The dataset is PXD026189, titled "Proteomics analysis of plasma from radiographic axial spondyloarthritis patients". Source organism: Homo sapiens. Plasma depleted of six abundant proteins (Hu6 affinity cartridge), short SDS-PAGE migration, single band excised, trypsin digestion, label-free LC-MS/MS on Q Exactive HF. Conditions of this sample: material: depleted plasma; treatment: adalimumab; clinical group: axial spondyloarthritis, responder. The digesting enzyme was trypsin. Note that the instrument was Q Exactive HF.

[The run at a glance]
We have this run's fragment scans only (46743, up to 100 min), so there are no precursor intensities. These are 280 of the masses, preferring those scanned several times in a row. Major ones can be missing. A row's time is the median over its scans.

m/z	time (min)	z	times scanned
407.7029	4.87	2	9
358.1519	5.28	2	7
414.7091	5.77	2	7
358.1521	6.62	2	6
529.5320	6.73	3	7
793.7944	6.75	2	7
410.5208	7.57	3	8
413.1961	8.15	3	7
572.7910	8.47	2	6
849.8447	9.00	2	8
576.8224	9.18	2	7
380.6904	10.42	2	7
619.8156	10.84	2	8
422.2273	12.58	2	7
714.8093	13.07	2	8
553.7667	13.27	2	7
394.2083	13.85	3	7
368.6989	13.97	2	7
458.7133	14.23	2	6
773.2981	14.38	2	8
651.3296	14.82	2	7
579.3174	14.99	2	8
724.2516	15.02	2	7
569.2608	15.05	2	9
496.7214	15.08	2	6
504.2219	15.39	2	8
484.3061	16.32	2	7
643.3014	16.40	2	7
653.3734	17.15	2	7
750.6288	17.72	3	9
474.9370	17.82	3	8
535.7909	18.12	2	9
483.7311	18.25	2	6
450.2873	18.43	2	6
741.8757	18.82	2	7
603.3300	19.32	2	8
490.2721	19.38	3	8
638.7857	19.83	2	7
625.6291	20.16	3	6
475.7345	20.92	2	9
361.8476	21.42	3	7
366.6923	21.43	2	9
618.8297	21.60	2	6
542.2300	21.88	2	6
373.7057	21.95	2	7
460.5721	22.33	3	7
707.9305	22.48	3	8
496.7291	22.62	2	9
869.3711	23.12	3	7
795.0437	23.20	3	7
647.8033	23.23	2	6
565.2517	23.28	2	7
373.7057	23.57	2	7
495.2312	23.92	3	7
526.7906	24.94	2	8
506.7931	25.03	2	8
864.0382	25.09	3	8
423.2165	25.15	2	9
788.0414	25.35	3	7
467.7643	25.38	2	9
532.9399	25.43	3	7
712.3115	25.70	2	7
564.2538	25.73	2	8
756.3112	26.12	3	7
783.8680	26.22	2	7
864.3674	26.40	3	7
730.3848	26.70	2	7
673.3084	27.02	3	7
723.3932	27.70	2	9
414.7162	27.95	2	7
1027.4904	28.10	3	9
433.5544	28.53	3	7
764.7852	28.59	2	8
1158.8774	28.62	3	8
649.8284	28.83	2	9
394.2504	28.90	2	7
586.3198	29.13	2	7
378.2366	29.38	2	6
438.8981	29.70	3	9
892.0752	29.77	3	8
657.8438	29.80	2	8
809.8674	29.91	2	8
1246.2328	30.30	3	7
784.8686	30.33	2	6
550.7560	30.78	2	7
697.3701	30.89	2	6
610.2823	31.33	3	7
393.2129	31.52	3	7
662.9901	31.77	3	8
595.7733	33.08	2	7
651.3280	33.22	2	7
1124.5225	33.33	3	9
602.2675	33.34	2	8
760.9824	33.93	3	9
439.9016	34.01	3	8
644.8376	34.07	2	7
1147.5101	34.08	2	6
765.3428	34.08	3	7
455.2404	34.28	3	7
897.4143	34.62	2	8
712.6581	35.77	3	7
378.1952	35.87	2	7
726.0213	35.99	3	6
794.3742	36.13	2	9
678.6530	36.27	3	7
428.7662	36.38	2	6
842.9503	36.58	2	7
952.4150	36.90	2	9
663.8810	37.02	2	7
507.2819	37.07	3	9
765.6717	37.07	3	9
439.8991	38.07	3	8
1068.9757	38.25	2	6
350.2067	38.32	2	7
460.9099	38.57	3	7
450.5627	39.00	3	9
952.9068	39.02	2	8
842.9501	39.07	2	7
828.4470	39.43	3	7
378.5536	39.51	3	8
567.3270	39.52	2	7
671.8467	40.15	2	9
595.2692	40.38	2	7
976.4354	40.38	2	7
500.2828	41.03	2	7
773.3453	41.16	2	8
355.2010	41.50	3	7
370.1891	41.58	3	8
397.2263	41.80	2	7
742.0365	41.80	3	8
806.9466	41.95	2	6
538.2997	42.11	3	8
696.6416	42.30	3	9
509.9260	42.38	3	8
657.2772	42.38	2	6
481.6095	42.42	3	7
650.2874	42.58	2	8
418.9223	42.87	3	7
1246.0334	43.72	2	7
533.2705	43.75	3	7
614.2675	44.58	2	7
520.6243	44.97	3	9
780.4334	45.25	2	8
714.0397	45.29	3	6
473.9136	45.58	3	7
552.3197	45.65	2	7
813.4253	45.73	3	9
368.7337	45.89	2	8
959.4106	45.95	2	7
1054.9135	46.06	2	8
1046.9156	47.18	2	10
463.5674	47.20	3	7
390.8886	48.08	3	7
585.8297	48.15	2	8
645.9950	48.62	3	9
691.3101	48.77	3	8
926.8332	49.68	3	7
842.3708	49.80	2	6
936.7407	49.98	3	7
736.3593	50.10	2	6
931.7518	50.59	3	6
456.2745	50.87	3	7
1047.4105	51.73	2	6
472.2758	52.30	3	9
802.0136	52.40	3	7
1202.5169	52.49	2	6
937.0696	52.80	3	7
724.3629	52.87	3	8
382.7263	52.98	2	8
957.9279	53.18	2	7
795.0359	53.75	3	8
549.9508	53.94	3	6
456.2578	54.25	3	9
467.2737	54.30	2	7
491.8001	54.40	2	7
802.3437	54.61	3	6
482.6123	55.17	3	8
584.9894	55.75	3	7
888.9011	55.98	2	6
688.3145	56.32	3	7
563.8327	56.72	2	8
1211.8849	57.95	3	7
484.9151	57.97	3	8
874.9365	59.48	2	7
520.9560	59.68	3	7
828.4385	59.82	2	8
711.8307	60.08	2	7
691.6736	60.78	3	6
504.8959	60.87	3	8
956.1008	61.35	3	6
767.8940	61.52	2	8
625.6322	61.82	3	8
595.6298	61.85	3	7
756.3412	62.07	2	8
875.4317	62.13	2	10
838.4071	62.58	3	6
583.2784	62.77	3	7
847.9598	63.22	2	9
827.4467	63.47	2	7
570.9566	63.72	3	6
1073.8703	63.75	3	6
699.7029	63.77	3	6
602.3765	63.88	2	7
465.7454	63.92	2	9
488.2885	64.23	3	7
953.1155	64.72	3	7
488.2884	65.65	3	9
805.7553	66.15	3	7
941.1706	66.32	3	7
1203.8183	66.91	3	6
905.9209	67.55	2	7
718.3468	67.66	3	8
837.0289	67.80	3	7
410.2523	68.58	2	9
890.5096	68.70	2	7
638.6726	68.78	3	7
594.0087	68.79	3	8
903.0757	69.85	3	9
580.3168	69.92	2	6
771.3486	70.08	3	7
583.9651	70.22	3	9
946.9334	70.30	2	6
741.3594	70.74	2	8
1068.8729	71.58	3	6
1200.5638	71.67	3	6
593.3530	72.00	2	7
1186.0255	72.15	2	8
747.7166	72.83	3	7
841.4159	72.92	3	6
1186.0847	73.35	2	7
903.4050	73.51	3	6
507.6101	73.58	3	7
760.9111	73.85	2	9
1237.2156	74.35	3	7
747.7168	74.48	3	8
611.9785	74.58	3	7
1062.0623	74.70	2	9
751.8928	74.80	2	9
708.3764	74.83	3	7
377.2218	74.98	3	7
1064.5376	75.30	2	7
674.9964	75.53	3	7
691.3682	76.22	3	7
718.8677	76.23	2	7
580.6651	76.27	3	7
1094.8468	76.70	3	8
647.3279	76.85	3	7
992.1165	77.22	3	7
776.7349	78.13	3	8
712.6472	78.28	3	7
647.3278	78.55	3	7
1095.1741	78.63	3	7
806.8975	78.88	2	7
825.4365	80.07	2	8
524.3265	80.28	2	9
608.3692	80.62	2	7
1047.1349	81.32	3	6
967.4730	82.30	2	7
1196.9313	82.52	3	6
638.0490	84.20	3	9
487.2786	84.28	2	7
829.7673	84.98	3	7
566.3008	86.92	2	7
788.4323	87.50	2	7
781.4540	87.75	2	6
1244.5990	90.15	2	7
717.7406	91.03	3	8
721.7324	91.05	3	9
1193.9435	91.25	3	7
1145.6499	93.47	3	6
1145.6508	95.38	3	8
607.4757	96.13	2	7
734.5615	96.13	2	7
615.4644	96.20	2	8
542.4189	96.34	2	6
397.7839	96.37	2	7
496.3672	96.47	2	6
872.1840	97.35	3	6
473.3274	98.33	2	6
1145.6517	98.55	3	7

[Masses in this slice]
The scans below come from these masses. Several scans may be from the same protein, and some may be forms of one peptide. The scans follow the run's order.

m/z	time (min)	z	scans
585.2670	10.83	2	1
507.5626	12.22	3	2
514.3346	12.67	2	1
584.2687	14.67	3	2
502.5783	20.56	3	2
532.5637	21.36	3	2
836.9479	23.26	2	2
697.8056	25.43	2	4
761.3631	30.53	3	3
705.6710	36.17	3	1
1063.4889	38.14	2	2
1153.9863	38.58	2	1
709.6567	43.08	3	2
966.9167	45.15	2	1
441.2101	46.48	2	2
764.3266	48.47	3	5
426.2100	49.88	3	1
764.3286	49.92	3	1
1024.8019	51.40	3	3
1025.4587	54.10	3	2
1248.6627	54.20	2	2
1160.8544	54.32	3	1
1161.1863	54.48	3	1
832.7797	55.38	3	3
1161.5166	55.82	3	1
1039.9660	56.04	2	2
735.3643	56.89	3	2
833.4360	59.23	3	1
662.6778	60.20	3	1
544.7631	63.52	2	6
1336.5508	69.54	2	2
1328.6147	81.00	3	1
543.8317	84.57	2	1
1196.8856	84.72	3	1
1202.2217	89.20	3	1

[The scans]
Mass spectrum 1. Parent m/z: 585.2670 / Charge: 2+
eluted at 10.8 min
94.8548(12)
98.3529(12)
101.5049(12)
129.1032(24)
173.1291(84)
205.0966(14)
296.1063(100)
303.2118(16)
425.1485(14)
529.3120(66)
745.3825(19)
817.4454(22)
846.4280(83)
Putative peptide: C[+57.0215]YTTDPEKR
ID confidence: almost certain, 99%
Assignments: 303.2118 = y2; 529.3120 = y4; 745.3825 = y6; 846.4280 = y7; 425.1485 = b3; 296.1063 = a2

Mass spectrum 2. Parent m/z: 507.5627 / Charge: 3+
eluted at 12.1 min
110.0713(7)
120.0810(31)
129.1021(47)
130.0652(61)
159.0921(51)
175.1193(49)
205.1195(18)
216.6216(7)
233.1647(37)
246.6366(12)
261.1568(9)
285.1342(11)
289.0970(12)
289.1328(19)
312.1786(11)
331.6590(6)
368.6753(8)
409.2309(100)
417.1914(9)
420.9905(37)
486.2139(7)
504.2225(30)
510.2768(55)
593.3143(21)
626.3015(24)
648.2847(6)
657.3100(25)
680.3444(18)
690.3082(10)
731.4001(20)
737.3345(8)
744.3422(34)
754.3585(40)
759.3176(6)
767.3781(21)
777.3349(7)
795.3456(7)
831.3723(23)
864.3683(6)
Putative peptide: KC[+57.0215]QSWSSM[+15.9949]TPHR
ID confidence: almost certain, 99%
Assignments: 175.1193 = y1; 312.1786 = y2; 409.2309 = y3; 205.1195 = y3^2+; 510.2768 = y4; 657.3100 = y5; 744.3422 = y6; 831.3723 = y7; 289.1328 = b2; 417.1914 = b3; 504.2225 = b4; 690.3082 = b5; 777.3349 = b6; 864.3683 = b7; 246.6366 = y4-H2O^2+; 593.3143 = y5-CH4SO; 680.3444 = y6-CH4SO; 767.3781 = y7-CH4SO; 486.2139 = b4-H2O; 759.3176 = b6-H2O; 289.0970 = internal-C[+57.0215]Q; 110.0713 = H immonium; 159.0921 = W immonium

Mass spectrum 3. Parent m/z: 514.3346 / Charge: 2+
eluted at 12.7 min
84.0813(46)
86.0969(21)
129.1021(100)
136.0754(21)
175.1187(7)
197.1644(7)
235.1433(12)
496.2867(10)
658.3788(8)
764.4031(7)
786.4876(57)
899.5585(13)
Putative peptide: KIKSILP[+15.9949]GR
ID confidence: more likely than not, 70%
Assignments: 175.1187 = y1; 658.3788 = y6; 786.4876 = y7; 899.5585 = y8; 84.0813 = K-NH3 immonium; 86.0969 = L/I immonium

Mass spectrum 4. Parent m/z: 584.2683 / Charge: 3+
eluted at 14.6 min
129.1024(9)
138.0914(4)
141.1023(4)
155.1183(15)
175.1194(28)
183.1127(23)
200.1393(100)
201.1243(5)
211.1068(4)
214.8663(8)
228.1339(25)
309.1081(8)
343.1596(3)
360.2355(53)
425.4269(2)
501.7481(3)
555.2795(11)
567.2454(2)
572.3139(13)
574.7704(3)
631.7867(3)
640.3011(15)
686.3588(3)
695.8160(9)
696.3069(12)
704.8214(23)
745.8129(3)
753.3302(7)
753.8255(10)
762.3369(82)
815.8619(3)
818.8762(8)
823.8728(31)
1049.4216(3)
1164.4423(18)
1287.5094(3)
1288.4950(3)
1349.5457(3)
Putative peptide: NLDENYC[+57.0215]RNPDGKR
ID confidence: almost certain, 99%
Assignments: 175.1194 = y1; 360.2355 = y3; 572.3139 = y5; 686.3588 = y6; 501.7481 = y8^2+; 640.3011 = y10^2+; 704.8214 = y11^2+; 762.3369 = y12^2+; 818.8762 = y13^2+; 228.1339 = b2; 343.1596 = b3; 574.7704 = y9-NH3^2+; 631.7867 = y10-NH3^2+; 695.8160 = y11-H2O^2+; 696.3069 = y11-NH3^2+; 753.3302 = y12-H2O^2+; 753.8255 = y12-NH3^2+; 211.1068 = b2-NH3; 200.1393 = a2

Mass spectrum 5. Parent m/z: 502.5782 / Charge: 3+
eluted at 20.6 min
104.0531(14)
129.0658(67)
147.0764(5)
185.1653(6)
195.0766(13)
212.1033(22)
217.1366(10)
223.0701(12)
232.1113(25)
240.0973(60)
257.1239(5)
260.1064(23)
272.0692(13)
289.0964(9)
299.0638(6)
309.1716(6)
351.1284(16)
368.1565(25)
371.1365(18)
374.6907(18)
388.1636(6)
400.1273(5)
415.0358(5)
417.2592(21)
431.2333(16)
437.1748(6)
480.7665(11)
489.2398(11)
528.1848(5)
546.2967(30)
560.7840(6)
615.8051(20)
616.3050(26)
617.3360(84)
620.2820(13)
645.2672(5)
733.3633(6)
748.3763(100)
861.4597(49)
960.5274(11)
Putative peptide: EQQC[+57.0215]VIMAENRK
ID confidence: almost certain, 99%
Assignments: 417.2592 = y3; 546.2967 = y4; 617.3360 = y5; 309.1716 = y5^2+; 748.3763 = y6; 374.6907 = y6^2+; 861.4597 = y7; 431.2333 = y7^2+; 960.5274 = y8; 480.7665 = y8^2+; 560.7840 = y9^2+; 645.2672 = b5; 615.8051 = y10-H2O^2+; 616.3050 = y10-NH3^2+; 240.0973 = b2-H2O; 368.1565 = b3-H2O; 528.1848 = b4-H2O; 232.1113 = internal-C[+57.0215]V-CO; 257.1239 = internal-QQ; 260.1064 = internal-C[+57.0215]V; 289.0964 = internal-QC[+57.0215]; 388.1636 = internal-QC[+57.0215]V; 104.0531 = M immonium

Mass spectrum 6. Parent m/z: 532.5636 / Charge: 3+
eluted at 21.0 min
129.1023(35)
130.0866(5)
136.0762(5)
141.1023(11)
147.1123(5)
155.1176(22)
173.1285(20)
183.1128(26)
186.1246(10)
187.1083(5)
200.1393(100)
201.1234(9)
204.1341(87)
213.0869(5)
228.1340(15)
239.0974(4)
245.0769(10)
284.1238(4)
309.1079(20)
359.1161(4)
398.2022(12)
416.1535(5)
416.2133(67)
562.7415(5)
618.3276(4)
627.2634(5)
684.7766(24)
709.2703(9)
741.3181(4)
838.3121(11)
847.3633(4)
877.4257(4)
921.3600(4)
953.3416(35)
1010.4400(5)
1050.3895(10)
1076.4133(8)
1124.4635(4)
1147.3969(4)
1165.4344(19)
Relative to scan 4, the neutral mass is about 155.11 Da lighter. Shared peaks include scan 4's b2. Moved by the same mass, divided by the ion's charge: scan 4's y10^2+ to 562.7415 (y9^2+ here), y11^2+ to 627.2634 (y10^2+ here), y12^2+ to 684.7766 (y11^2+ here), y13^2+ to 741.3181 (y12^2+ here).
Putative peptide: NLDENYC[+57.0215]RN[+0.9840]PDGK
ID confidence: highly likely, 90%
Assignments: 147.1123 = y1; 204.1341 = y2; 416.2133 = y4; 847.3633 = y7; 1010.4400 = y8; 562.7415 = y9^2+; 627.2634 = y10^2+; 684.7766 = y11^2+; 741.3181 = y12^2+; 228.1340 = b2; 129.1023 = y1-H2O; 130.0866 = y1-NH3; 186.1246 = y2-H2O; 187.1083 = y2-NH3; 398.2022 = y4-H2O; 200.1393 = a2; 213.0869 = internal-N[+0.9840]P; 245.0769 = internal-DE; 359.1161 = internal-DEN; 136.0762 = Y immonium

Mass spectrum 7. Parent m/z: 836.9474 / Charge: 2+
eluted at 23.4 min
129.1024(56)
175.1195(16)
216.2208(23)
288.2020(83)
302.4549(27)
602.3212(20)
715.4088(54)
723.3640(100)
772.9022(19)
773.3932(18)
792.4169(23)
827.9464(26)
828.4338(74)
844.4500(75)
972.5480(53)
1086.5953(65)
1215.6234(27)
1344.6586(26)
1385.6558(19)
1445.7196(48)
Putative peptide: KVTEENKELANELR
ID confidence: almost certain, 99%
Assignments: 175.1195 = y1; 288.2020 = y2; 602.3212 = y5; 715.4088 = y6; 844.4500 = y7; 972.5480 = y8; 1086.5953 = y9; 1215.6234 = y10; 1344.6586 = y11; 1445.7196 = y12; 723.3640 = y12^2+; 772.9022 = y13^2+; 827.9464 = prec-H2O^2+; 828.4338 = prec-NH3^2+

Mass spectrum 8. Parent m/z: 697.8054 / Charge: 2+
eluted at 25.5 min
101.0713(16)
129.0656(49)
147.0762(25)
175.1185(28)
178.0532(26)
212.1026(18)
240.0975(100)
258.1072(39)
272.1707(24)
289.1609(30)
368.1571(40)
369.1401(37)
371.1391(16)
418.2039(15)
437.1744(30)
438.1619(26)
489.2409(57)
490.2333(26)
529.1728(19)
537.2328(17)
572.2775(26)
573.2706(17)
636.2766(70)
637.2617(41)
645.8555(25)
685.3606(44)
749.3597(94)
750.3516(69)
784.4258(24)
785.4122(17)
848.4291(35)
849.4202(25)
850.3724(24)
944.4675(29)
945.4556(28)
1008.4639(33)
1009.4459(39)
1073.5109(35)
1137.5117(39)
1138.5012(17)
Putative peptide: EQQ[+0.9840]C[+57.0215]VIM[+15.9949]AENR
ID confidence: highly likely, 95%
Assignments: 175.1185 = y1; 289.1609 = y2; 418.2039 = y3; 489.2409 = y4; 636.2766 = y5; 749.3597 = y6; 848.4291 = y7; 1008.4639 = y8; 258.1072 = b2; 572.2775 = y5-CH4SO; 685.3606 = y6-CH4SO; 784.4258 = y7-CH4SO; 240.0975 = b2-H2O; 369.1401 = b3-H2O; 529.1728 = b4-H2O; 101.0713 = Q immonium

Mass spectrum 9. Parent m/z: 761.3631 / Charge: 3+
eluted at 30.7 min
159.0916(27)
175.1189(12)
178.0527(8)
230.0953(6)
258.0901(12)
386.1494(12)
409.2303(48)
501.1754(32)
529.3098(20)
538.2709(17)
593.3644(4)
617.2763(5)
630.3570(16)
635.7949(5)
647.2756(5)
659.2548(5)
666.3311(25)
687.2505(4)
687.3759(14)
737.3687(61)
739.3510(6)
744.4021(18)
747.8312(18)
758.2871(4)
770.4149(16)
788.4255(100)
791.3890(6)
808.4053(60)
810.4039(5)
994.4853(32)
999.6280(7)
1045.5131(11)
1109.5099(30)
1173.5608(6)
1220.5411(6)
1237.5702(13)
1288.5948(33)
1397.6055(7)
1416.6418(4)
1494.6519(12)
Putative peptide: RATTVTGTPC[+57.0215]QDWAAQEPHR
ID confidence: almost certain, 99%
Assignments: 175.1189 = y1; 409.2303 = y3; 538.2709 = y4; 666.3311 = y5; 737.3687 = y6; 808.4053 = y7; 994.4853 = y8; 1109.5099 = y9; 1237.5702 = y10; 1397.6055 = y11; 1494.6519 = y12; 747.8312 = y12^2+; 529.3098 = b5; 630.3570 = b6; 687.3759 = b7; 788.4255 = b8; 1045.5131 = b10; 1173.5608 = b11; 1288.5948 = b12; 1220.5411 = y10-NH3; 770.4149 = b8-H2O; 635.7949 = b12-H2O^2+; 230.0953 = internal-PC[+57.0215]-CO; 258.0901 = internal-PC[+57.0215]; 386.1494 = internal-PC[+57.0215]Q; 501.1754 = internal-PC[+57.0215]QD; 687.2505 = internal-PC[+57.0215]QDW; 758.2871 = internal-PC[+57.0215]QDWA; 159.0916 = W immonium

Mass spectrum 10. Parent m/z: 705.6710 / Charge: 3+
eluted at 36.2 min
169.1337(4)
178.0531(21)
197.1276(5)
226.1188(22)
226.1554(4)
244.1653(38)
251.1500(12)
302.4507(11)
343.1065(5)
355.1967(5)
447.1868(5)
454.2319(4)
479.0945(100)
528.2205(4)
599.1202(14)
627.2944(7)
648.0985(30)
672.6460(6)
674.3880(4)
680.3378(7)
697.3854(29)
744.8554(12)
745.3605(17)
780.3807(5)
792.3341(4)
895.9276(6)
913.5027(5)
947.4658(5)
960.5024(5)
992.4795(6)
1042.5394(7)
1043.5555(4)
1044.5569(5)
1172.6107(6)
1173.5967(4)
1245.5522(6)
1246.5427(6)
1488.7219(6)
Putative peptide: VPQC[+57.0215]AAPSFDC[+57.0215]GKPQVEPK
ID confidence: highly likely, 90%
Assignments: 244.1653 = y2; 697.3854 = y6; 1042.5394 = y9; 1488.7219 = y13; 744.8554 = y13^2+; 780.3807 = y14^2+; 895.9276 = y16^2+; 672.6460 = y18^3+; 197.1276 = b2; 627.2944 = b6; 226.1554 = y2-H2O; 355.1967 = y3-H2O; 169.1337 = a2; 447.1868 = internal-PSFD; 454.2319 = internal-PQVE; 528.2205 = internal-PQC[+57.0215]AA; 745.3605 = y13^2+ 13C

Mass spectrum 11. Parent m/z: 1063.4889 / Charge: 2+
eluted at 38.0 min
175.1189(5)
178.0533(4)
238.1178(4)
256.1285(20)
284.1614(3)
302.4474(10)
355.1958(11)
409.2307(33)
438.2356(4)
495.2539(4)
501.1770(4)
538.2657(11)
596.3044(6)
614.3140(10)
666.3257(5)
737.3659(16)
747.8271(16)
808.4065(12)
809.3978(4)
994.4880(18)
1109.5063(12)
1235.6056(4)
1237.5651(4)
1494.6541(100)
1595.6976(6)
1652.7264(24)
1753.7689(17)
Compared with scan 9, the neutral mass is about 156.10 Da lighter. Shared peaks include scan 9's y5, y6, y7, y8, y9, y10, y12 and y12^2+.
Putative peptide: ATTVTGTPC[+57.0215]QDWAAQEPHR
ID confidence: almost certain, 99%
Assignments: 175.1189 = y1; 409.2307 = y3; 538.2657 = y4; 666.3257 = y5; 737.3659 = y6; 808.4065 = y7; 994.4880 = y8; 1109.5063 = y9; 1237.5651 = y10; 1494.6541 = y12; 747.8271 = y12^2+; 1595.6976 = y13; 1652.7264 = y14; 1753.7689 = y15; 256.1285 = b3-H2O; 355.1958 = b4-H2O; 614.3140 = b7-H2O; 501.1770 = internal-PC[+57.0215]QD

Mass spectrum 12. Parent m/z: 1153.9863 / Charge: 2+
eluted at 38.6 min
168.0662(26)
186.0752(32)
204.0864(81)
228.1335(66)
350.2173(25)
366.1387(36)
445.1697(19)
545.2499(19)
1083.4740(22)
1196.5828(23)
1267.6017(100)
Putative peptide: VQSTELC[+57.0215]AGHLAGGTDSC[+57.0215]QGDSG
ID confidence: about even, 60%
Assignments: 228.1335 = b2; 545.2499 = b5; 1083.4740 = b10; 1196.5828 = b11; 1267.6017 = b12; 445.1697 = y5-H2O

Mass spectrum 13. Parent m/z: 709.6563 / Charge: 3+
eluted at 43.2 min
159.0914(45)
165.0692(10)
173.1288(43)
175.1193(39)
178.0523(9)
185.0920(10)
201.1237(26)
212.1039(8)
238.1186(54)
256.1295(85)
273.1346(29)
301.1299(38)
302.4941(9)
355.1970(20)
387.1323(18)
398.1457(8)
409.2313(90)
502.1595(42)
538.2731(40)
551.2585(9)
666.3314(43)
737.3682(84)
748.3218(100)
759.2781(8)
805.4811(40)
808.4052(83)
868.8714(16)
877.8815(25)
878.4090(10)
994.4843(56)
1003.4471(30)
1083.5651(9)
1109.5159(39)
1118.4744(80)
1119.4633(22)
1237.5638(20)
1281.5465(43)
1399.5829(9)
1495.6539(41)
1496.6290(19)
Relative to scan 11, the neutral mass is about 0.98 Da heavier. Shared peaks include that scan's y1, y3, y4, y5, y6, y7, y8 and y9. Shifted by that mass, divided by the ion's charge: that scan's y12^2+ to 748.3218.
Putative peptide: ATTVTGTPC[+57.0215]Q[+0.9840]DWAAQEPHR
ID confidence: highly likely, 85%
Assignments: 175.1193 = y1; 409.2313 = y3; 538.2731 = y4; 666.3314 = y5; 737.3682 = y6; 808.4052 = y7; 994.4843 = y8; 1109.5159 = y9; 748.3218 = y12^2+; 877.8815 = y15^2+; 868.8714 = y15-H2O^2+; 256.1295 = b3-H2O; 355.1970 = b4-H2O; 173.1288 = internal-TV-CO; 201.1237 = internal-TV; 387.1323 = internal-PC[+57.0215]Q[+0.9840]; 502.1595 = internal-PC[+57.0215]Q[+0.9840]D; 759.2781 = internal-PC[+57.0215]Q[+0.9840]DWA; 159.0914 = W immonium

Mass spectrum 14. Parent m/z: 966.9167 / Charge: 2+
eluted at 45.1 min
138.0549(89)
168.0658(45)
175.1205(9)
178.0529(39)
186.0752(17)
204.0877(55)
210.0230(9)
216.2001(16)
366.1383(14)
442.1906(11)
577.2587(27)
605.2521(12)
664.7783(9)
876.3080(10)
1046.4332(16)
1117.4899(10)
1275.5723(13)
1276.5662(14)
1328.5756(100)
Putative peptide: TPENYPNAGLTM[+31.9898]NYC[+57.0215]R
ID confidence: less likely, 35%
Assignments: 175.1205 = y1; 1046.4332 = y8; 1117.4899 = y9; 1328.5756 = y11; 664.7783 = y11^2+; 442.1906 = b4; 605.2521 = b5; 577.2587 = a5

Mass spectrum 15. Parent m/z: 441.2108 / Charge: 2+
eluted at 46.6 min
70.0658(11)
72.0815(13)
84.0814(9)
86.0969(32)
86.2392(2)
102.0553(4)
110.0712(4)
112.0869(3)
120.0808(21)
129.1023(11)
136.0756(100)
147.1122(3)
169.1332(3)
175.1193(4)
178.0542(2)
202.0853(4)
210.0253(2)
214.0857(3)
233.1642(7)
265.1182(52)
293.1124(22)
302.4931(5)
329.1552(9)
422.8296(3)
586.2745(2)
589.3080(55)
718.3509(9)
Putative peptide: YEFLN[-17.0265]GR
ID confidence: about even, 55%
Assignments: 175.1193 = y1; 329.1552 = y3; 589.3080 = y5; 718.3509 = y6; 293.1124 = b2; 265.1182 = a2; 86.0969 = L/I immonium; 102.0553 = E immonium; 112.0869 = R-NH3 immonium; 120.0808 = F immonium; 136.0756 = Y immonium

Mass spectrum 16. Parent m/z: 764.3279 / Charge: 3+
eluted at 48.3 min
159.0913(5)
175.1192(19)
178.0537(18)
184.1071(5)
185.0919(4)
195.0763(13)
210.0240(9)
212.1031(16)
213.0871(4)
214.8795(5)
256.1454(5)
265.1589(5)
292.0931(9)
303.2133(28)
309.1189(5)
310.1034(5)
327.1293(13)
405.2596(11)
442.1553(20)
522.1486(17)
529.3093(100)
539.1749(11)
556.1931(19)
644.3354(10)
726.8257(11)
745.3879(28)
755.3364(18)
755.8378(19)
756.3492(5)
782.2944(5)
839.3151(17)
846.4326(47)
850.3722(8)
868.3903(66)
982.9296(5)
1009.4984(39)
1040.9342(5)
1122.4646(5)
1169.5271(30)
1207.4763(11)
Relative to scan 1, the neutral mass is about 1121.44 Da heavier. Shared peaks include that scan's y2, y4, y6 and y7.
Putative peptide: NPDNDPQ[+0.9840]GPWC[+57.0215]YTTDPEKR
ID confidence: highly likely, 95%
Assignments: 175.1192 = y1; 303.2133 = y2; 529.3093 = y4; 265.1589 = y4^2+; 644.3354 = y5; 745.3879 = y6; 846.4326 = y7; 1009.4984 = y8; 1169.5271 = y9; 726.8257 = y11^2+; 755.3364 = y12^2+; 868.3903 = y14^2+; 982.9296 = y16^2+; 212.1031 = b2; 327.1293 = b3; 556.1931 = b5; 782.2944 = b7; 839.3151 = b8; 195.0763 = b2-NH3; 309.1189 = b3-H2O; 310.1034 = b3-NH3; 539.1749 = b5-NH3; 184.1071 = a2; 185.0919 = internal-PD-CO; 213.0871 = internal-PD; 442.1553 = internal-PDND; 159.0913 = W immonium; 755.8378 = y12^2+ 13C

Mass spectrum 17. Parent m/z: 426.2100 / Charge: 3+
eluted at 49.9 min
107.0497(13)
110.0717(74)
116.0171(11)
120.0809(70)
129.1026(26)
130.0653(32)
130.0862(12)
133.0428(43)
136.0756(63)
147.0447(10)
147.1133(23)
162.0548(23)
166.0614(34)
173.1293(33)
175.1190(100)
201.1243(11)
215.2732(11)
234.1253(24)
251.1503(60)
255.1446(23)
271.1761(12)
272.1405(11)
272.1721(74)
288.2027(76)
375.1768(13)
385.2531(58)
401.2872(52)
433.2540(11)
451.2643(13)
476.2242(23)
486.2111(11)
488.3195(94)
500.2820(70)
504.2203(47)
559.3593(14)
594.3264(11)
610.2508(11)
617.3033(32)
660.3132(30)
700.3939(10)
Putative peptide: RW[+31.9898]ELC[+57.0215]DIPR
ID confidence: highly likely, 90%
Assignments: 175.1190 = y1; 272.1721 = y2; 385.2531 = y3; 500.2820 = y4; 660.3132 = y5; 375.1768 = b2; 504.2203 = b3; 617.3033 = b4; 255.1446 = y2-NH3; 486.2111 = b3-H2O; 476.2242 = a3; 133.0428 = C(cam) immonium

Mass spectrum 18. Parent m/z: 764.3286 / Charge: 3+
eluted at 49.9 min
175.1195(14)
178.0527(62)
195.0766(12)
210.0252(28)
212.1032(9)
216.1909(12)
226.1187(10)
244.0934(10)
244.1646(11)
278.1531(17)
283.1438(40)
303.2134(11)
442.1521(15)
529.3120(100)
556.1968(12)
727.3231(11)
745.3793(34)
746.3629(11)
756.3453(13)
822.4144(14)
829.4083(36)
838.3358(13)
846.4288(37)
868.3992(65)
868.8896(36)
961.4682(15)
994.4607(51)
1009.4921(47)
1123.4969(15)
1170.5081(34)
Putative peptide: NPDNDPQ[+0.9840]GPWC[+57.0215]YTTDPEKR
ID confidence: about even, 40%
Assignments: 175.1195 = y1; 303.2134 = y2; 529.3120 = y4; 745.3793 = y6; 846.4288 = y7; 1009.4921 = y8; 868.3992 = y14^2+; 212.1032 = b2; 556.1968 = b5; 829.4083 = y7-NH3; 195.0766 = b2-NH3

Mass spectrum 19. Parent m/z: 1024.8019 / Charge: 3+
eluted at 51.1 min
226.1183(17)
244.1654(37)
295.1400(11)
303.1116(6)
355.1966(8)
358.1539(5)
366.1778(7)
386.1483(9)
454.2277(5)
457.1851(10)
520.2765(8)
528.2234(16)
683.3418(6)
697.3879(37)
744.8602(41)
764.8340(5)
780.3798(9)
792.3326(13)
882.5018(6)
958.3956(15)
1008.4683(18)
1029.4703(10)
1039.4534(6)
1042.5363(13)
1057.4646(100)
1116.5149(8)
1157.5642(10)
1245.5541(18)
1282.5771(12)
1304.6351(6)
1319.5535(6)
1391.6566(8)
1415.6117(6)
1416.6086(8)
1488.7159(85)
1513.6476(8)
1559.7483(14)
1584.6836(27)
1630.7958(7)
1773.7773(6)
Compared with scan 10, the neutral mass is about 957.39 Da heavier. The peaks in common include that scan's y2, y6, y9, y13, y13^2+ and y14^2+. Moved by the same mass: scan 10's b6 to 1584.6836 (b13 here).
Putative peptide: KLYDYC[+57.0215]DVPQC[+57.0215]AAPSFDC[+57.0215]GKPQVEPK
ID confidence: almost certain, 99%
Assignments: 244.1654 = y2; 697.3879 = y6; 882.5018 = y8; 1042.5363 = y9; 1157.5642 = y10; 1304.6351 = y11; 1391.6566 = y12; 1488.7159 = y13; 744.8602 = y13^2+; 1559.7483 = y14; 780.3798 = y14^2+; 1630.7958 = y15; 1008.4683 = y18^2+; 520.2765 = b4; 683.3418 = b5; 958.3956 = b7; 1057.4646 = b8; 1282.5771 = b10; 1513.6476 = b12; 1584.6836 = b13; 355.1966 = y3-H2O; 1039.4534 = b8-H2O; 1029.4703 = a8; 226.1183 = internal-PQ; 303.1116 = internal-C[+57.0215]AA; 386.1483 = internal-PQC[+57.0215]; 454.2277 = internal-PQVE; 457.1851 = internal-PQC[+57.0215]A; 528.2234 = internal-PQC[+57.0215]AA

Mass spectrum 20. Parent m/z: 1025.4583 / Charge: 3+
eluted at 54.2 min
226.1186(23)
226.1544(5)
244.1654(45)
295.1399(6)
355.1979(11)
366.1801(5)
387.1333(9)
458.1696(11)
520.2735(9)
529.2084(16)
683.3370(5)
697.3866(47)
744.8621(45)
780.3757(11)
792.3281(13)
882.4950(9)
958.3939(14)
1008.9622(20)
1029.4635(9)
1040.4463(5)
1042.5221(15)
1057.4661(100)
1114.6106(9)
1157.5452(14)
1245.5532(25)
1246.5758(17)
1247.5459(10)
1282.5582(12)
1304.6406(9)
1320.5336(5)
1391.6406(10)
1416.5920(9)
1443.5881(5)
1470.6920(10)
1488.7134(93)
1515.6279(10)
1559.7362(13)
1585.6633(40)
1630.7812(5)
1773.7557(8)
Putative peptide: KLYDYC[+57.0215]DVPQ[+0.9840]C[+57.0215]AAPSFDC[+57.0215]GKPQVEPK as its M+1 isotope
ID confidence: highly likely, 90%
Assignments: 244.1654 = y2; 697.3866 = y6; 882.4950 = y8; 1042.5221 = y9; 1157.5452 = y10; 1304.6406 = y11; 1391.6406 = y12; 1488.7134 = y13; 744.8621 = y13^2+; 1559.7362 = y14; 780.3757 = y14^2+; 1630.7812 = y15; 1008.9622 = y18^2+; 1416.5920 = y24^2+; 520.2735 = b4; 683.3370 = b5; 958.3939 = b7; 1057.4661 = b8; 1443.5881 = b11; 1585.6633 = b13; 226.1544 = y2-H2O; 355.1979 = y3-H2O; 1470.6920 = y13-H2O; 1040.4463 = b8-NH3; 1029.4635 = a8; 226.1186 = internal-PQ; 387.1333 = internal-PQ[+0.9840]C[+57.0215]; 458.1696 = internal-PQ[+0.9840]C[+57.0215]A; 529.2084 = internal-PQ[+0.9840]C[+57.0215]AA

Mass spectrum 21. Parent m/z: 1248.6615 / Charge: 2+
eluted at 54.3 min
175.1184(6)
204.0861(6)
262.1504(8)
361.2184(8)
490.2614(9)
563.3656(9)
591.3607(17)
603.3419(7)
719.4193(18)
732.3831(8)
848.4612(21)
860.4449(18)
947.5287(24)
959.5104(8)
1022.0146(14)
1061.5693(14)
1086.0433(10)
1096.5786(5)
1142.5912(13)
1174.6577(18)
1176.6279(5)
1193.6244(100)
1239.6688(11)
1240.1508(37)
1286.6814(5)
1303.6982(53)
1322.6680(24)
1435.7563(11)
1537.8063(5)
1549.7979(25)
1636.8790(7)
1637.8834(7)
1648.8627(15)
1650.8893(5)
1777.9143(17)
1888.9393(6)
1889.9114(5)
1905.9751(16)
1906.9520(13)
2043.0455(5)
Putative peptide: VILGAHQEVNLEPHVQEIEVSR
ID confidence: almost certain, 99%
Assignments: 175.1184 = y1; 262.1504 = y2; 361.2184 = y3; 490.2614 = y4; 603.3419 = y5; 732.3831 = y6; 860.4449 = y7; 959.5104 = y8; 1096.5786 = y9; 1193.6244 = y10; 1322.6680 = y11; 1435.7563 = y12; 1549.7979 = y13; 1648.8627 = y14; 1777.9143 = y15; 1905.9751 = y16; 1022.0146 = y17^2+; 1086.0433 = y19^2+; 1142.5912 = y20^2+; 591.3607 = b6; 719.4193 = b7; 848.4612 = b8; 947.5287 = b9; 1061.5693 = b10; 1174.6577 = b11; 1303.6982 = b12; 1537.8063 = b14; 1636.8790 = b15; 1888.9393 = y16-NH3; 1286.6814 = b12-NH3; 563.3656 = a6; 1240.1508 = prec-NH3^2+; 1637.8834 = b15 13C

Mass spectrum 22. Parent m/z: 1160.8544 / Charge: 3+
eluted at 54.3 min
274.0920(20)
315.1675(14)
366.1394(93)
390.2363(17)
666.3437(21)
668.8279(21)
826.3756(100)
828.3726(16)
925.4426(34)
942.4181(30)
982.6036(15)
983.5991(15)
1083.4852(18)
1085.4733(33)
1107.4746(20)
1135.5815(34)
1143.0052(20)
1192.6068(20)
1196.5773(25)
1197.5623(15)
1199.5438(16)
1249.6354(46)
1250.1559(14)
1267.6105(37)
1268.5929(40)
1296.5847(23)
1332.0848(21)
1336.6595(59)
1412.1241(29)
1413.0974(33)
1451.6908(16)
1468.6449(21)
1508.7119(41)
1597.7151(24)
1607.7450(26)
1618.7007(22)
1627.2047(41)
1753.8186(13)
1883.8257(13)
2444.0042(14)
Putative peptide: VQSTELC[+57.0215]AGHLAGGTDSC[+57.0215]QGDSGGPLVC[+57.0215]FEKDK
ID confidence: almost certain, 99%
Assignments: 390.2363 = y3; 666.3437 = y5; 826.3756 = y6; 925.4426 = y7; 1135.5815 = y9; 1192.6068 = y10; 1249.6354 = y11; 1336.6595 = y12; 668.8279 = y12^2+; 1451.6908 = y13; 1508.7119 = y14; 1883.8257 = y17; 942.4181 = y17^2+; 1107.4746 = y21^2+; 1143.0052 = y22^2+; 1199.5438 = y23^2+; 1296.5847 = y25^2+; 1332.0848 = y26^2+; 1412.1241 = y27^2+; 1468.6449 = y28^2+; 1627.2047 = y31^2+; 315.1675 = b3; 1083.4852 = b10; 1196.5773 = b11; 1267.6105 = b12; 1597.7151 = b16; 1618.7007 = y31-NH3^2+

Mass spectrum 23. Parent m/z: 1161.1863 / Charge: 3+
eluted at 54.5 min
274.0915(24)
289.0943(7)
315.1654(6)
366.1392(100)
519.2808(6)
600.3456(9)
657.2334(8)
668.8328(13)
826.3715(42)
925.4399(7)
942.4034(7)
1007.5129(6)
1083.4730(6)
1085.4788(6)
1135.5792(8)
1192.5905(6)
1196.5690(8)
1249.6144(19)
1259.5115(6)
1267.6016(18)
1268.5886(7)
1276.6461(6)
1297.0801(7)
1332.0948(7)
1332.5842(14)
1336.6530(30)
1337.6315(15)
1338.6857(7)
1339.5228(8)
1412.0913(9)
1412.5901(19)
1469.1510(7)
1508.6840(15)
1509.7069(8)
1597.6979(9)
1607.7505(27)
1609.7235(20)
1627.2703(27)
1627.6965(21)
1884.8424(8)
Against scan 22, the neutral mass is about 1.00 Da heavier. Shared peaks include that scan's y6, y7, y9, y10, y11, y12, y12^2+ and y14. Moved by the same mass, divided by the ion's charge: scan 22's y17 to 1884.8424, y25^2+ to 1297.0801, y26^2+ to 1332.5842, y28^2+ to 1469.1510, y31^2+ to 1627.6965.
Putative peptide: VQSTELC[+57.0215]AGHLAGGTDSC[+57.0215]Q[+0.9840]GDSGGPLVC[+57.0215]FEKDK
ID confidence: more likely than not, 65%
Close rivals: VQSTELC[+57.0215]AGHLAGGTDSC[+57.0215]QGDSGGPLVC[+57.0215]FEKDK as its M+1 isotope (less likely, 15%)
Deamidation and a 13C precursor both add about 1 Da.
Assignments, taking the likeliest candidate: 519.2808 = y4; 826.3715 = y6; 925.4399 = y7; 1135.5792 = y9; 1192.5905 = y10; 1249.6144 = y11; 1336.6530 = y12; 668.8328 = y12^2+; 1508.6840 = y14; 1884.8424 = y17; 1297.0801 = y25^2+; 1332.5842 = y26^2+; 1412.5901 = y27^2+; 1469.1510 = y28^2+; 1627.6965 = y31^2+; 315.1654 = b3; 1083.4730 = b10; 1196.5690 = b11; 1267.6016 = b12; 1597.6979 = b16; 289.0943 = internal-C[+57.0215]AG

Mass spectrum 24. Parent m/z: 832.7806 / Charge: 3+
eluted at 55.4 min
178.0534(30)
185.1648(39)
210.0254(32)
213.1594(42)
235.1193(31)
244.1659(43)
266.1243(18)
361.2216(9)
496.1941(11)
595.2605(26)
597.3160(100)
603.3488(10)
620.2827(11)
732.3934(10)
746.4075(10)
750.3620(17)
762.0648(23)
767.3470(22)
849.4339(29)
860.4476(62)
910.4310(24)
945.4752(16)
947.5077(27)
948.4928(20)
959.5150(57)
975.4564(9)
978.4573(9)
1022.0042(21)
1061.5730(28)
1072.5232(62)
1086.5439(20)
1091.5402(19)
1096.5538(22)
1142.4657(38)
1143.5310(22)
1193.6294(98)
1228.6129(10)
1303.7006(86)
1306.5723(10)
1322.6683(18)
Same neutral mass as scan 21, in a different charge state. Shared peaks include scan 21's y3, y5, y6, y7, y8, y10, y11 and y17^2+.
Putative peptide: VILGAHQEVNLEPHVQEIEVSR
ID confidence: almost certain, 99%
Assignments: 361.2216 = y3; 603.3488 = y5; 732.3934 = y6; 860.4476 = y7; 959.5150 = y8; 1193.6294 = y10; 597.3160 = y10^2+; 1322.6683 = y11; 1022.0042 = y17^2+; 762.0648 = y20^3+; 213.1594 = b2; 1061.5730 = b10; 1303.7006 = b12; 185.1648 = a2; 235.1193 = internal-PH; 266.1243 = internal-HQ

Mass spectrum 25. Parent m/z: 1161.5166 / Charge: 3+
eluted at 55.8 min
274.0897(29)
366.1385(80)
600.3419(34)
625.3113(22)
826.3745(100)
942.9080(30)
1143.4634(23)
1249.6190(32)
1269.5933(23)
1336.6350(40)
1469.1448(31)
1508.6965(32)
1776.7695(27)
Putative peptide: VQSTELC[+57.0215]AGHLAGGTDSC[+57.0215]Q[+0.9840]GDSGGPLVC[+57.0215]FEKDK as its M+1 isotope
ID confidence: about even, 55%
Assignments: 826.3745 = y6; 1249.6190 = y11; 625.3113 = y11^2+; 1336.6350 = y12; 1508.6965 = y14; 942.9080 = y17^2+; 1143.4634 = y22^2+; 1469.1448 = y28^2+

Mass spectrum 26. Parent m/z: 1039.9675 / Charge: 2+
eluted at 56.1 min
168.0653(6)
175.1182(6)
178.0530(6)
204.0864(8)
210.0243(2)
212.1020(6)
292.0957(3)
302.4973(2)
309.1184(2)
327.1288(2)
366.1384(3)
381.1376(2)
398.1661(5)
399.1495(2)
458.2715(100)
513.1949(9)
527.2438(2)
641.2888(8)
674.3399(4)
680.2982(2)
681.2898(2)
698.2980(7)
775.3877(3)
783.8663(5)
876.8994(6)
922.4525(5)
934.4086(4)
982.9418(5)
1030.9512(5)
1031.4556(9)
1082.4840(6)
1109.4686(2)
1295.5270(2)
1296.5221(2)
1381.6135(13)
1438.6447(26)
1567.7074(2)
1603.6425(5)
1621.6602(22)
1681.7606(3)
Putative peptide: NPDADKGPW[+15.9949]C[+57.0215]FTTDPSVR
ID confidence: more likely than not, 70%
Close rivals: NPDADKGP[+15.9949]WC[+57.0215]FTTDPSVR (less likely, 5%)
The site of the modification is ambiguous.
Assignments, taking the likeliest candidate: 175.1182 = y1; 458.2715 = y4; 674.3399 = y6; 775.3877 = y7; 922.4525 = y8; 1082.4840 = y9; 1381.6135 = y11; 1438.6447 = y12; 783.8663 = y13^2+; 1681.7606 = y14; 876.8994 = y15^2+; 934.4086 = y16^2+; 982.9418 = y17^2+; 212.1020 = b2; 327.1288 = b3; 398.1661 = b4; 513.1949 = b5; 641.2888 = b6; 698.2980 = b7; 1621.6602 = b14; 309.1184 = b3-H2O; 381.1376 = b4-NH3; 680.2982 = b7-H2O; 681.2898 = b7-NH3; 1603.6425 = b14-H2O; 1030.9512 = prec-H2O^2+; 1031.4556 = prec-NH3^2+; 399.1495 = internal-PDAD; 527.2438 = internal-PDADK

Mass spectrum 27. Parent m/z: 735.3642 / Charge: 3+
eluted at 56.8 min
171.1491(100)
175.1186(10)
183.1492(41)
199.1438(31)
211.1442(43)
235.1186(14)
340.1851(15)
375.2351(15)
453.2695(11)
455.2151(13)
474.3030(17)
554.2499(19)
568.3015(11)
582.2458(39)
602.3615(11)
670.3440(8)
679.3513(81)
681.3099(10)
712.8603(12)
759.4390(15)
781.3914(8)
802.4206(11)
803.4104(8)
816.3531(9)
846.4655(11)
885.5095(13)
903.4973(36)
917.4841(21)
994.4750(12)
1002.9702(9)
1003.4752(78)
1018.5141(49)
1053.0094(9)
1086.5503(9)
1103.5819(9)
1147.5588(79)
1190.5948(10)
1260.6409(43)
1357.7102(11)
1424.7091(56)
Putative peptide: VVGGC[+57.0215]VAHPHSWPW[+31.9898]QVSLR
ID confidence: more likely than not, 80%
Close rivals: VVGGC[+57.0215]VAHPHSW[+31.9898]PWQVSLR (less likely, 5%)
The site of the modification is ambiguous.
Assignments, taking the likeliest candidate: 175.1186 = y1; 375.2351 = y3; 474.3030 = y4; 602.3615 = y5; 917.4841 = y7; 1190.5948 = y9; 1424.7091 = y11; 712.8603 = y11^2+; 781.3914 = y12^2+; 1003.4752 = y17^2+; 1053.0094 = y18^2+; 199.1438 = b2; 802.4206 = y6-H2O; 803.4104 = y6-NH3; 994.4750 = y17-H2O^2+; 171.1491 = a2; 235.1186 = internal-HP

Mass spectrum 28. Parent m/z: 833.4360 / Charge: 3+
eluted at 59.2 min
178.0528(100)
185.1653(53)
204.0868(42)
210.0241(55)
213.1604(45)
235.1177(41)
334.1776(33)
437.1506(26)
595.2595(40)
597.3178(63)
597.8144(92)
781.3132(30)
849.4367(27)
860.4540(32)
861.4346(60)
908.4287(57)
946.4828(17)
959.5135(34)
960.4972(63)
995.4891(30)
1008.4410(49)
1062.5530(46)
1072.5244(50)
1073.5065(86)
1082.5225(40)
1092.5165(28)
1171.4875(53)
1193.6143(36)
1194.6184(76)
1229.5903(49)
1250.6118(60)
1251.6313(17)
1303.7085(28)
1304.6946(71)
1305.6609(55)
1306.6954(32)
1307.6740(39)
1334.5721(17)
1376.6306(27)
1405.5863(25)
Putative peptide: VILGAHQ[+0.9840]EVNLEPHVQ[+0.9840]EIEVSR
ID confidence: about even, 60%
Close rivals: VILGAHQEVN[+0.9840]LEPHVQ[+0.9840]EIEVSR (less likely, 20%)
The site of the modification is ambiguous.
Assignments, taking the likeliest candidate: 861.4346 = y7; 960.4972 = y8; 1194.6184 = y10; 597.8144 = y10^2+; 213.1604 = b2; 849.4367 = b8; 1062.5530 = b10; 1304.6946 = b12; 1305.6609 = y11-H2O; 185.1653 = a2

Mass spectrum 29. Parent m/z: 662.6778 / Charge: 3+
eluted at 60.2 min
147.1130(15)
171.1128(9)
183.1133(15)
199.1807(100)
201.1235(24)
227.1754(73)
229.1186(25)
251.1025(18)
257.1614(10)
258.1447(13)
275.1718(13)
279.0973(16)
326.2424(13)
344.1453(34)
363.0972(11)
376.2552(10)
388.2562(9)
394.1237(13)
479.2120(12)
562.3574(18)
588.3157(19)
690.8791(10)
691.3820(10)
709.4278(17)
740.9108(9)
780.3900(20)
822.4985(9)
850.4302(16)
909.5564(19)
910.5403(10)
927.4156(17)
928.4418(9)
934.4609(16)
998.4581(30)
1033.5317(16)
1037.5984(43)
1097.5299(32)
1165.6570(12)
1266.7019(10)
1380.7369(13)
Putative peptide: LDDYVNTQGASLFSVTKK
ID confidence: almost certain, 99%
Assignments: 147.1130 = y1; 376.2552 = y3; 562.3574 = y5; 709.4278 = y6; 822.4985 = y7; 1037.5984 = y10; 1165.6570 = y11; 1266.7019 = y12; 1380.7369 = y13; 690.8791 = y13^2+; 229.1186 = b2; 344.1453 = b3; 201.1235 = a2; 394.1237 = internal-DDY; 691.3820 = y13^2+ 13C

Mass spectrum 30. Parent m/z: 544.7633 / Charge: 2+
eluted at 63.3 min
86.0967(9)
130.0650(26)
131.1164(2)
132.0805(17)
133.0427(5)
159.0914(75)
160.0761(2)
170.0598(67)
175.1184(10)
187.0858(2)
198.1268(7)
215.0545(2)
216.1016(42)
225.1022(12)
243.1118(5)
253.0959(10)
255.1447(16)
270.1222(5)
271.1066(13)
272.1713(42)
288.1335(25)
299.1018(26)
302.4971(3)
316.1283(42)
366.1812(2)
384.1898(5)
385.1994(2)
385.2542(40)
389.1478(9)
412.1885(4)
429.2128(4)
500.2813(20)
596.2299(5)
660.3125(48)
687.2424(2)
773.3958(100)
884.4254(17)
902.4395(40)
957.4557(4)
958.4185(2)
Against scan 17, the neutral mass is about 188.10 Da lighter. The peaks in common include scan 17's y1, y2, y3, y4 and y5. Shifted by that mass: scan 17's b3 to 316.1283 (b2 here), b4 to 429.2128 (b3 here).
Putative peptide: WELC[+57.0215]DIPR
ID confidence: almost certain, 99%
Assignments: 175.1184 = y1; 272.1713 = y2; 385.2542 = y3; 500.2813 = y4; 660.3125 = y5; 773.3958 = y6; 902.4395 = y7; 316.1283 = b2; 429.2128 = b3; 255.1447 = y2-NH3; 884.4254 = y7-H2O; 288.1335 = a2; 389.1478 = internal-LC[+57.0215]D; 86.0967 = L/I immonium; 133.0427 = C(cam) immonium; 159.0914 = W immonium

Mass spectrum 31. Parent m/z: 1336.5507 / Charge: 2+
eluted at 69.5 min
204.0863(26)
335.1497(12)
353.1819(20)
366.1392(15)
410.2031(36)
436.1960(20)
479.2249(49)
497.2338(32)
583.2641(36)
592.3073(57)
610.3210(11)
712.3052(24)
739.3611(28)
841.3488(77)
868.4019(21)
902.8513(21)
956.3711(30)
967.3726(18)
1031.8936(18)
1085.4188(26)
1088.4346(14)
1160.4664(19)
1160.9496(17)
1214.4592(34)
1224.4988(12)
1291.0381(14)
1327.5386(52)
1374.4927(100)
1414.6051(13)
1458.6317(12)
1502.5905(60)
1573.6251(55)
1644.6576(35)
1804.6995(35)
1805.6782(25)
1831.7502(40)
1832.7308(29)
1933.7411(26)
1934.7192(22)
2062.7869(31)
Putative peptide: [-17.0265]-QLGAGSIEEC[+57.0215]AAKC[+57.0215]EEDEEFTC[+57.0215]R
ID confidence: almost certain, 99%
Assignments: 335.1497 = y2; 436.1960 = y3; 583.2641 = y4; 712.3052 = y5; 841.3488 = y6; 956.3711 = y7; 1085.4188 = y8; 1214.4592 = y9; 1374.4927 = y10; 1502.5905 = y11; 1573.6251 = y12; 1644.6576 = y13; 1804.6995 = y14; 902.8513 = y14^2+; 1933.7411 = y15; 967.3726 = y15^2+; 2062.7869 = y16; 1031.8936 = y16^2+; 1088.4346 = y17^2+; 1160.4664 = y19^2+; 1224.4988 = y21^2+; 353.1819 = b4; 410.2031 = b5; 497.2338 = b6; 610.3210 = b7; 739.3611 = b8; 868.4019 = b9; 1458.6317 = b14; 1831.7502 = b17; 479.2249 = b6-H2O; 592.3073 = b7-H2O; 1160.9496 = b21-NH3^2+; 1327.5386 = prec-H2O^2+

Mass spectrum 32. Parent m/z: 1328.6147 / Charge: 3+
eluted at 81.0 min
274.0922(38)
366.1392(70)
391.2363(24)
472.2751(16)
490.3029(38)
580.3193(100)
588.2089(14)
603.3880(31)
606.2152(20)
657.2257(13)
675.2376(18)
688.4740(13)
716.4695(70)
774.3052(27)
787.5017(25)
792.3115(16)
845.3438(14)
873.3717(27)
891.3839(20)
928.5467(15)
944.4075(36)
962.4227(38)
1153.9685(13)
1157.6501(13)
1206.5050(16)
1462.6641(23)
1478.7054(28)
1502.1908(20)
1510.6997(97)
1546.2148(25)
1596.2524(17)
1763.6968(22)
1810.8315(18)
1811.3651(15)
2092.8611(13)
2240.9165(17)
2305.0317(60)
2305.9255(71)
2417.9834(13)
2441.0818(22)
Putative peptide: C[+57.0215]SGTEASVVAPPPVVLLPDVETPSEEDC[+57.0215]M[+15.9949]FGN[+0.9840]GKGYR as its M+2 isotope
ID confidence: highly likely, 90%
Assignments: 580.3193 = y5; 1206.5050 = y10; 1763.6968 = y15; 2092.8611 = y18; 2417.9834 = y21; 1510.6997 = y27^2+; 1546.2148 = y28^2+; 606.2152 = b6; 792.3115 = b8; 891.3839 = b9; 962.4227 = b10; 1478.7054 = y27-CH4SO^2+; 1502.1908 = y27-NH3^2+; 588.2089 = b6-H2O; 675.2376 = b7-H2O; 774.3052 = b8-H2O; 873.3717 = b9-H2O; 944.4075 = b10-H2O; 490.3029 = internal-PPPVV; 603.3880 = internal-PPPVVL

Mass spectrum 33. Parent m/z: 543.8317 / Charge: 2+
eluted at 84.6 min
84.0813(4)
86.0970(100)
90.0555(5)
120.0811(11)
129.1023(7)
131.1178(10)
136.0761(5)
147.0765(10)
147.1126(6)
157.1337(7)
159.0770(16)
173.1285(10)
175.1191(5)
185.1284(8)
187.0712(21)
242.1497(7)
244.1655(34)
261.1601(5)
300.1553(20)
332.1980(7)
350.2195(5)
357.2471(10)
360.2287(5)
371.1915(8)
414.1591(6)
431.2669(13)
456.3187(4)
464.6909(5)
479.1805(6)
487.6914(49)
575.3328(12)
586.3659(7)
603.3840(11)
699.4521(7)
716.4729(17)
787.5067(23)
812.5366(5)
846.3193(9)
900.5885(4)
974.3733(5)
Putative peptide: GIEALKQVTK
ID confidence: more likely than not, 65%
Close rivals: GEIALKQVTK (less likely, 25%)
Two adjacent residues could be the other way round.
Assignments, taking the likeliest candidate: 147.1126 = y1; 603.3840 = y5; 716.4729 = y6; 787.5067 = y7; 300.1553 = b3; 371.1915 = b4; 129.1023 = y1-H2O; 586.3659 = y5-NH3; 699.4521 = y6-NH3; 350.2195 = y6-NH3^2+; 157.1337 = internal-AL-CO; 185.1284 = internal-AL; 84.0813 = K-NH3 immonium; 86.0970 = L/I immonium

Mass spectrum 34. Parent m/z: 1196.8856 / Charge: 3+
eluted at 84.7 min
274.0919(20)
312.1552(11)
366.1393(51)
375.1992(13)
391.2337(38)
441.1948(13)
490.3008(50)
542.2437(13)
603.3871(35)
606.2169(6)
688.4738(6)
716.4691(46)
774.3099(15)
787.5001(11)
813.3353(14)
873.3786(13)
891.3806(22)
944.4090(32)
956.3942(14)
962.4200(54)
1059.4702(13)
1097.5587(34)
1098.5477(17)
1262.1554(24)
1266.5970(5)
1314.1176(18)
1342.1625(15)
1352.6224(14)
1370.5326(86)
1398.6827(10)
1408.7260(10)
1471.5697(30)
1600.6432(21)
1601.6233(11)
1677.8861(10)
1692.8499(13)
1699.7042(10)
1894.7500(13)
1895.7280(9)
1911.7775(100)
Putative peptide: C[+57.0215]SGTEASVVAPPPVVLLPDVETPSEEDC[+57.0215]MFGNGK
ID confidence: highly likely, 90%
Assignments: 375.1992 = y4; 813.3353 = y7; 1370.5326 = y12; 1471.5697 = y13; 1600.6432 = y14; 1699.7042 = y15; 1911.7775 = y17; 956.3942 = y17^2+; 1314.1176 = y24^2+; 606.2169 = b6; 891.3806 = b9; 962.4200 = b10; 1059.4702 = b11; 1677.8861 = b17; 1894.7500 = y17-NH3; 774.3099 = b8-H2O; 873.3786 = b9-H2O; 944.4090 = b10-H2O; 312.1552 = internal-PDV; 391.2337 = internal-PPPV; 441.1948 = internal-PDVE; 490.3008 = internal-PPPVV; 542.2437 = internal-PDVET; 603.3871 = internal-PPPVVL

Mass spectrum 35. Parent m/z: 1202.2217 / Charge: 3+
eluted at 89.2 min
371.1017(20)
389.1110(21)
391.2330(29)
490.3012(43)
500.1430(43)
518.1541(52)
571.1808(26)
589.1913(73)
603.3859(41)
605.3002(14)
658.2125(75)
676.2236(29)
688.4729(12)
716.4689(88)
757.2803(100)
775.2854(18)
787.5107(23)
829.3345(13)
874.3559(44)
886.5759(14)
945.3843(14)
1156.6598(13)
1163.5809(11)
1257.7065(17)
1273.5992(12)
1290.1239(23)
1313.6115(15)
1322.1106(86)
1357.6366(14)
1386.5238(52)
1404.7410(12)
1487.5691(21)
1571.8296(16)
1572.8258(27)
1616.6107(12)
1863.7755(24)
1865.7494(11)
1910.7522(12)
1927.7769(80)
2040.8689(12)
Against scan 34, the neutral mass is about 16.01 Da heavier. Moved by the same mass, divided by the ion's charge: that scan's y7 to 829.3345, y12 to 1386.5238, y13 to 1487.5691, y17 to 1927.7769, y24^2+ to 1322.1106.
Putative peptide: C[+57.0215]SGTEASVVAPPPVVLLPDVETPSEEDC[+57.0215]M[+15.9949]FGNGK
ID confidence: highly likely, 90%
Assignments: 829.3345 = y7; 1386.5238 = y12; 1487.5691 = y13; 1616.6107 = y14; 1927.7769 = y17; 2040.8689 = y18; 1273.5992 = y23^2+; 1322.1106 = y24^2+; 1357.6366 = y25^2+; 605.3002 = y6-CH4SO; 1863.7755 = y17-CH4SO; 1910.7522 = y17-NH3; 1290.1239 = y24-CH4SO^2+; 1313.6115 = y24-NH3^2+; 391.2330 = internal-PPPV; 490.3012 = internal-PPPVV; 603.3859 = internal-PPPVVL

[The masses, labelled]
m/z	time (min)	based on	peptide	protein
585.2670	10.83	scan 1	C[+57.0215]YTTDPEKR	PLG
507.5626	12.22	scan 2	KC[+57.0215]QSWSSM[+15.9949]TPHR	PLG
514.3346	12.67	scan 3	KIKSILP[+15.9949]GR (uncertain)	FOXRED1, if the peptide is right
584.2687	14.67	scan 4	NLDENYC[+57.0215]RNPDGKR	PLG
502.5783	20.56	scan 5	EQQC[+57.0215]VIMAENRK	PLG (or a close relative)
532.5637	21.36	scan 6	NLDENYC[+57.0215]RN[+0.9840]PDGK	PLG
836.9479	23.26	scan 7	KVTEENKELANELR	THBS1
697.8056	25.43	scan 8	EQQ[+0.9840]C[+57.0215]VIM[+15.9949]AENR	PLG (or a close relative)
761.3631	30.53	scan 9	RATTVTGTPC[+57.0215]QDWAAQEPHR	PLG
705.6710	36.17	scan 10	VPQC[+57.0215]AAPSFDC[+57.0215]GKPQVEPK	PLG
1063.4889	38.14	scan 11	ATTVTGTPC[+57.0215]QDWAAQEPHR	PLG
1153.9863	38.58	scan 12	VQSTELC[+57.0215]AGHLAGGTDSC[+57.0215]QGDSG (uncertain)	PLG, if the peptide is right
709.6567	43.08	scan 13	ATTVTGTPC[+57.0215]Q[+0.9840]DWAAQEPHR	PLG
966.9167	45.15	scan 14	TPENYPNAGLTM[+31.9898]NYC[+57.0215]R (only a guess)	PLG, if the peptide is right
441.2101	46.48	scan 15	YEFLN[-17.0265]GR (uncertain)	PLG, if the peptide is right
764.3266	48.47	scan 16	NPDNDPQ[+0.9840]GPWC[+57.0215]YTTDPEKR	PLG
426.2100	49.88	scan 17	RW[+31.9898]ELC[+57.0215]DIPR	PLG
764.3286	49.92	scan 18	NPDNDPQ[+0.9840]GPWC[+57.0215]YTTDPEKR (only a guess)	PLG, if the peptide is right
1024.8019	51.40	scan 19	KLYDYC[+57.0215]DVPQC[+57.0215]AAPSFDC[+57.0215]GKPQVEPK	PLG
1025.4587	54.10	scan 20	KLYDYC[+57.0215]DVPQ[+0.9840]C[+57.0215]AAPSFDC[+57.0215]GKPQVEPK as its M+1 isotope	PLG
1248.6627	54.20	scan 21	VILGAHQEVNLEPHVQEIEVSR	PLG
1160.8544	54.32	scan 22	VQSTELC[+57.0215]AGHLAGGTDSC[+57.0215]QGDSGGPLVC[+57.0215]FEKDK	PLG
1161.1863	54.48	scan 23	VQSTELC[+57.0215]AGHLAGGTDSC[+57.0215]Q[+0.9840]GDSGGPLVC[+57.0215]FEKDK (uncertain)	PLG, if the peptide is right
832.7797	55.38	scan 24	VILGAHQEVNLEPHVQEIEVSR	PLG
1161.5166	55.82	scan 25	VQSTELC[+57.0215]AGHLAGGTDSC[+57.0215]Q[+0.9840]GDSGGPLVC[+57.0215]FEKDK as its M+1 isotope (uncertain)	PLG, if the peptide is right
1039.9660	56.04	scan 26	NPDADKGPW[+15.9949]C[+57.0215]FTTDPSVR (uncertain)	PLG, if the peptide is right
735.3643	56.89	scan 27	VVGGC[+57.0215]VAHPHSWPW[+31.9898]QVSLR (site uncertain)	PLG
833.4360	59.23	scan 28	VILGAHQ[+0.9840]EVNLEPHVQ[+0.9840]EIEVSR (uncertain)	PLG, if the peptide is right
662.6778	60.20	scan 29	LDDYVNTQGASLFSVTKK	PLG
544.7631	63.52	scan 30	WELC[+57.0215]DIPR	PLG
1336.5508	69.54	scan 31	[-17.0265]-QLGAGSIEEC[+57.0215]AAKC[+57.0215]EEDEEFTC[+57.0215]R	PLG
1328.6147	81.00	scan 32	C[+57.0215]SGTEASVVAPPPVVLLPDVETPSEEDC[+57.0215]M[+15.9949]FGN[+0.9840]GKGYR as its M+2 isotope	PLG
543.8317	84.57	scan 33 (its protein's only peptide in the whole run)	GIEALKQVTK (uncertain)	TRIT1, if the peptide is right (rests on one peptide)
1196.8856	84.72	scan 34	C[+57.0215]SGTEASVVAPPPVVLLPDVETPSEEDC[+57.0215]MFGNGK	PLG
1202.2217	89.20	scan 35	C[+57.0215]SGTEASVVAPPPVVLLPDVETPSEEDC[+57.0215]M[+15.9949]FGNGK	PLG

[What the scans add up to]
- Scans 1, 2, 4, 5, 6, 8, 9, 10, 11, 13, 16, 17, 19, 20, 21, 22, 24, 27, 29, 30, 31, 32, 34 and 35: 20 peptides of Plasminogen (PLG, P00747). These scans cover residues 22-62, 70-81, 154-172, 253-261, 318-331, 397-408, 454-490, 493-512, 550-575, 581-599, 635-656 and 739-771 of its 810 residues. 2 of the peptides could also come from a close relative. Scans 12, 14, 15, 18, 23, 25, 26 and 28 may belong here too.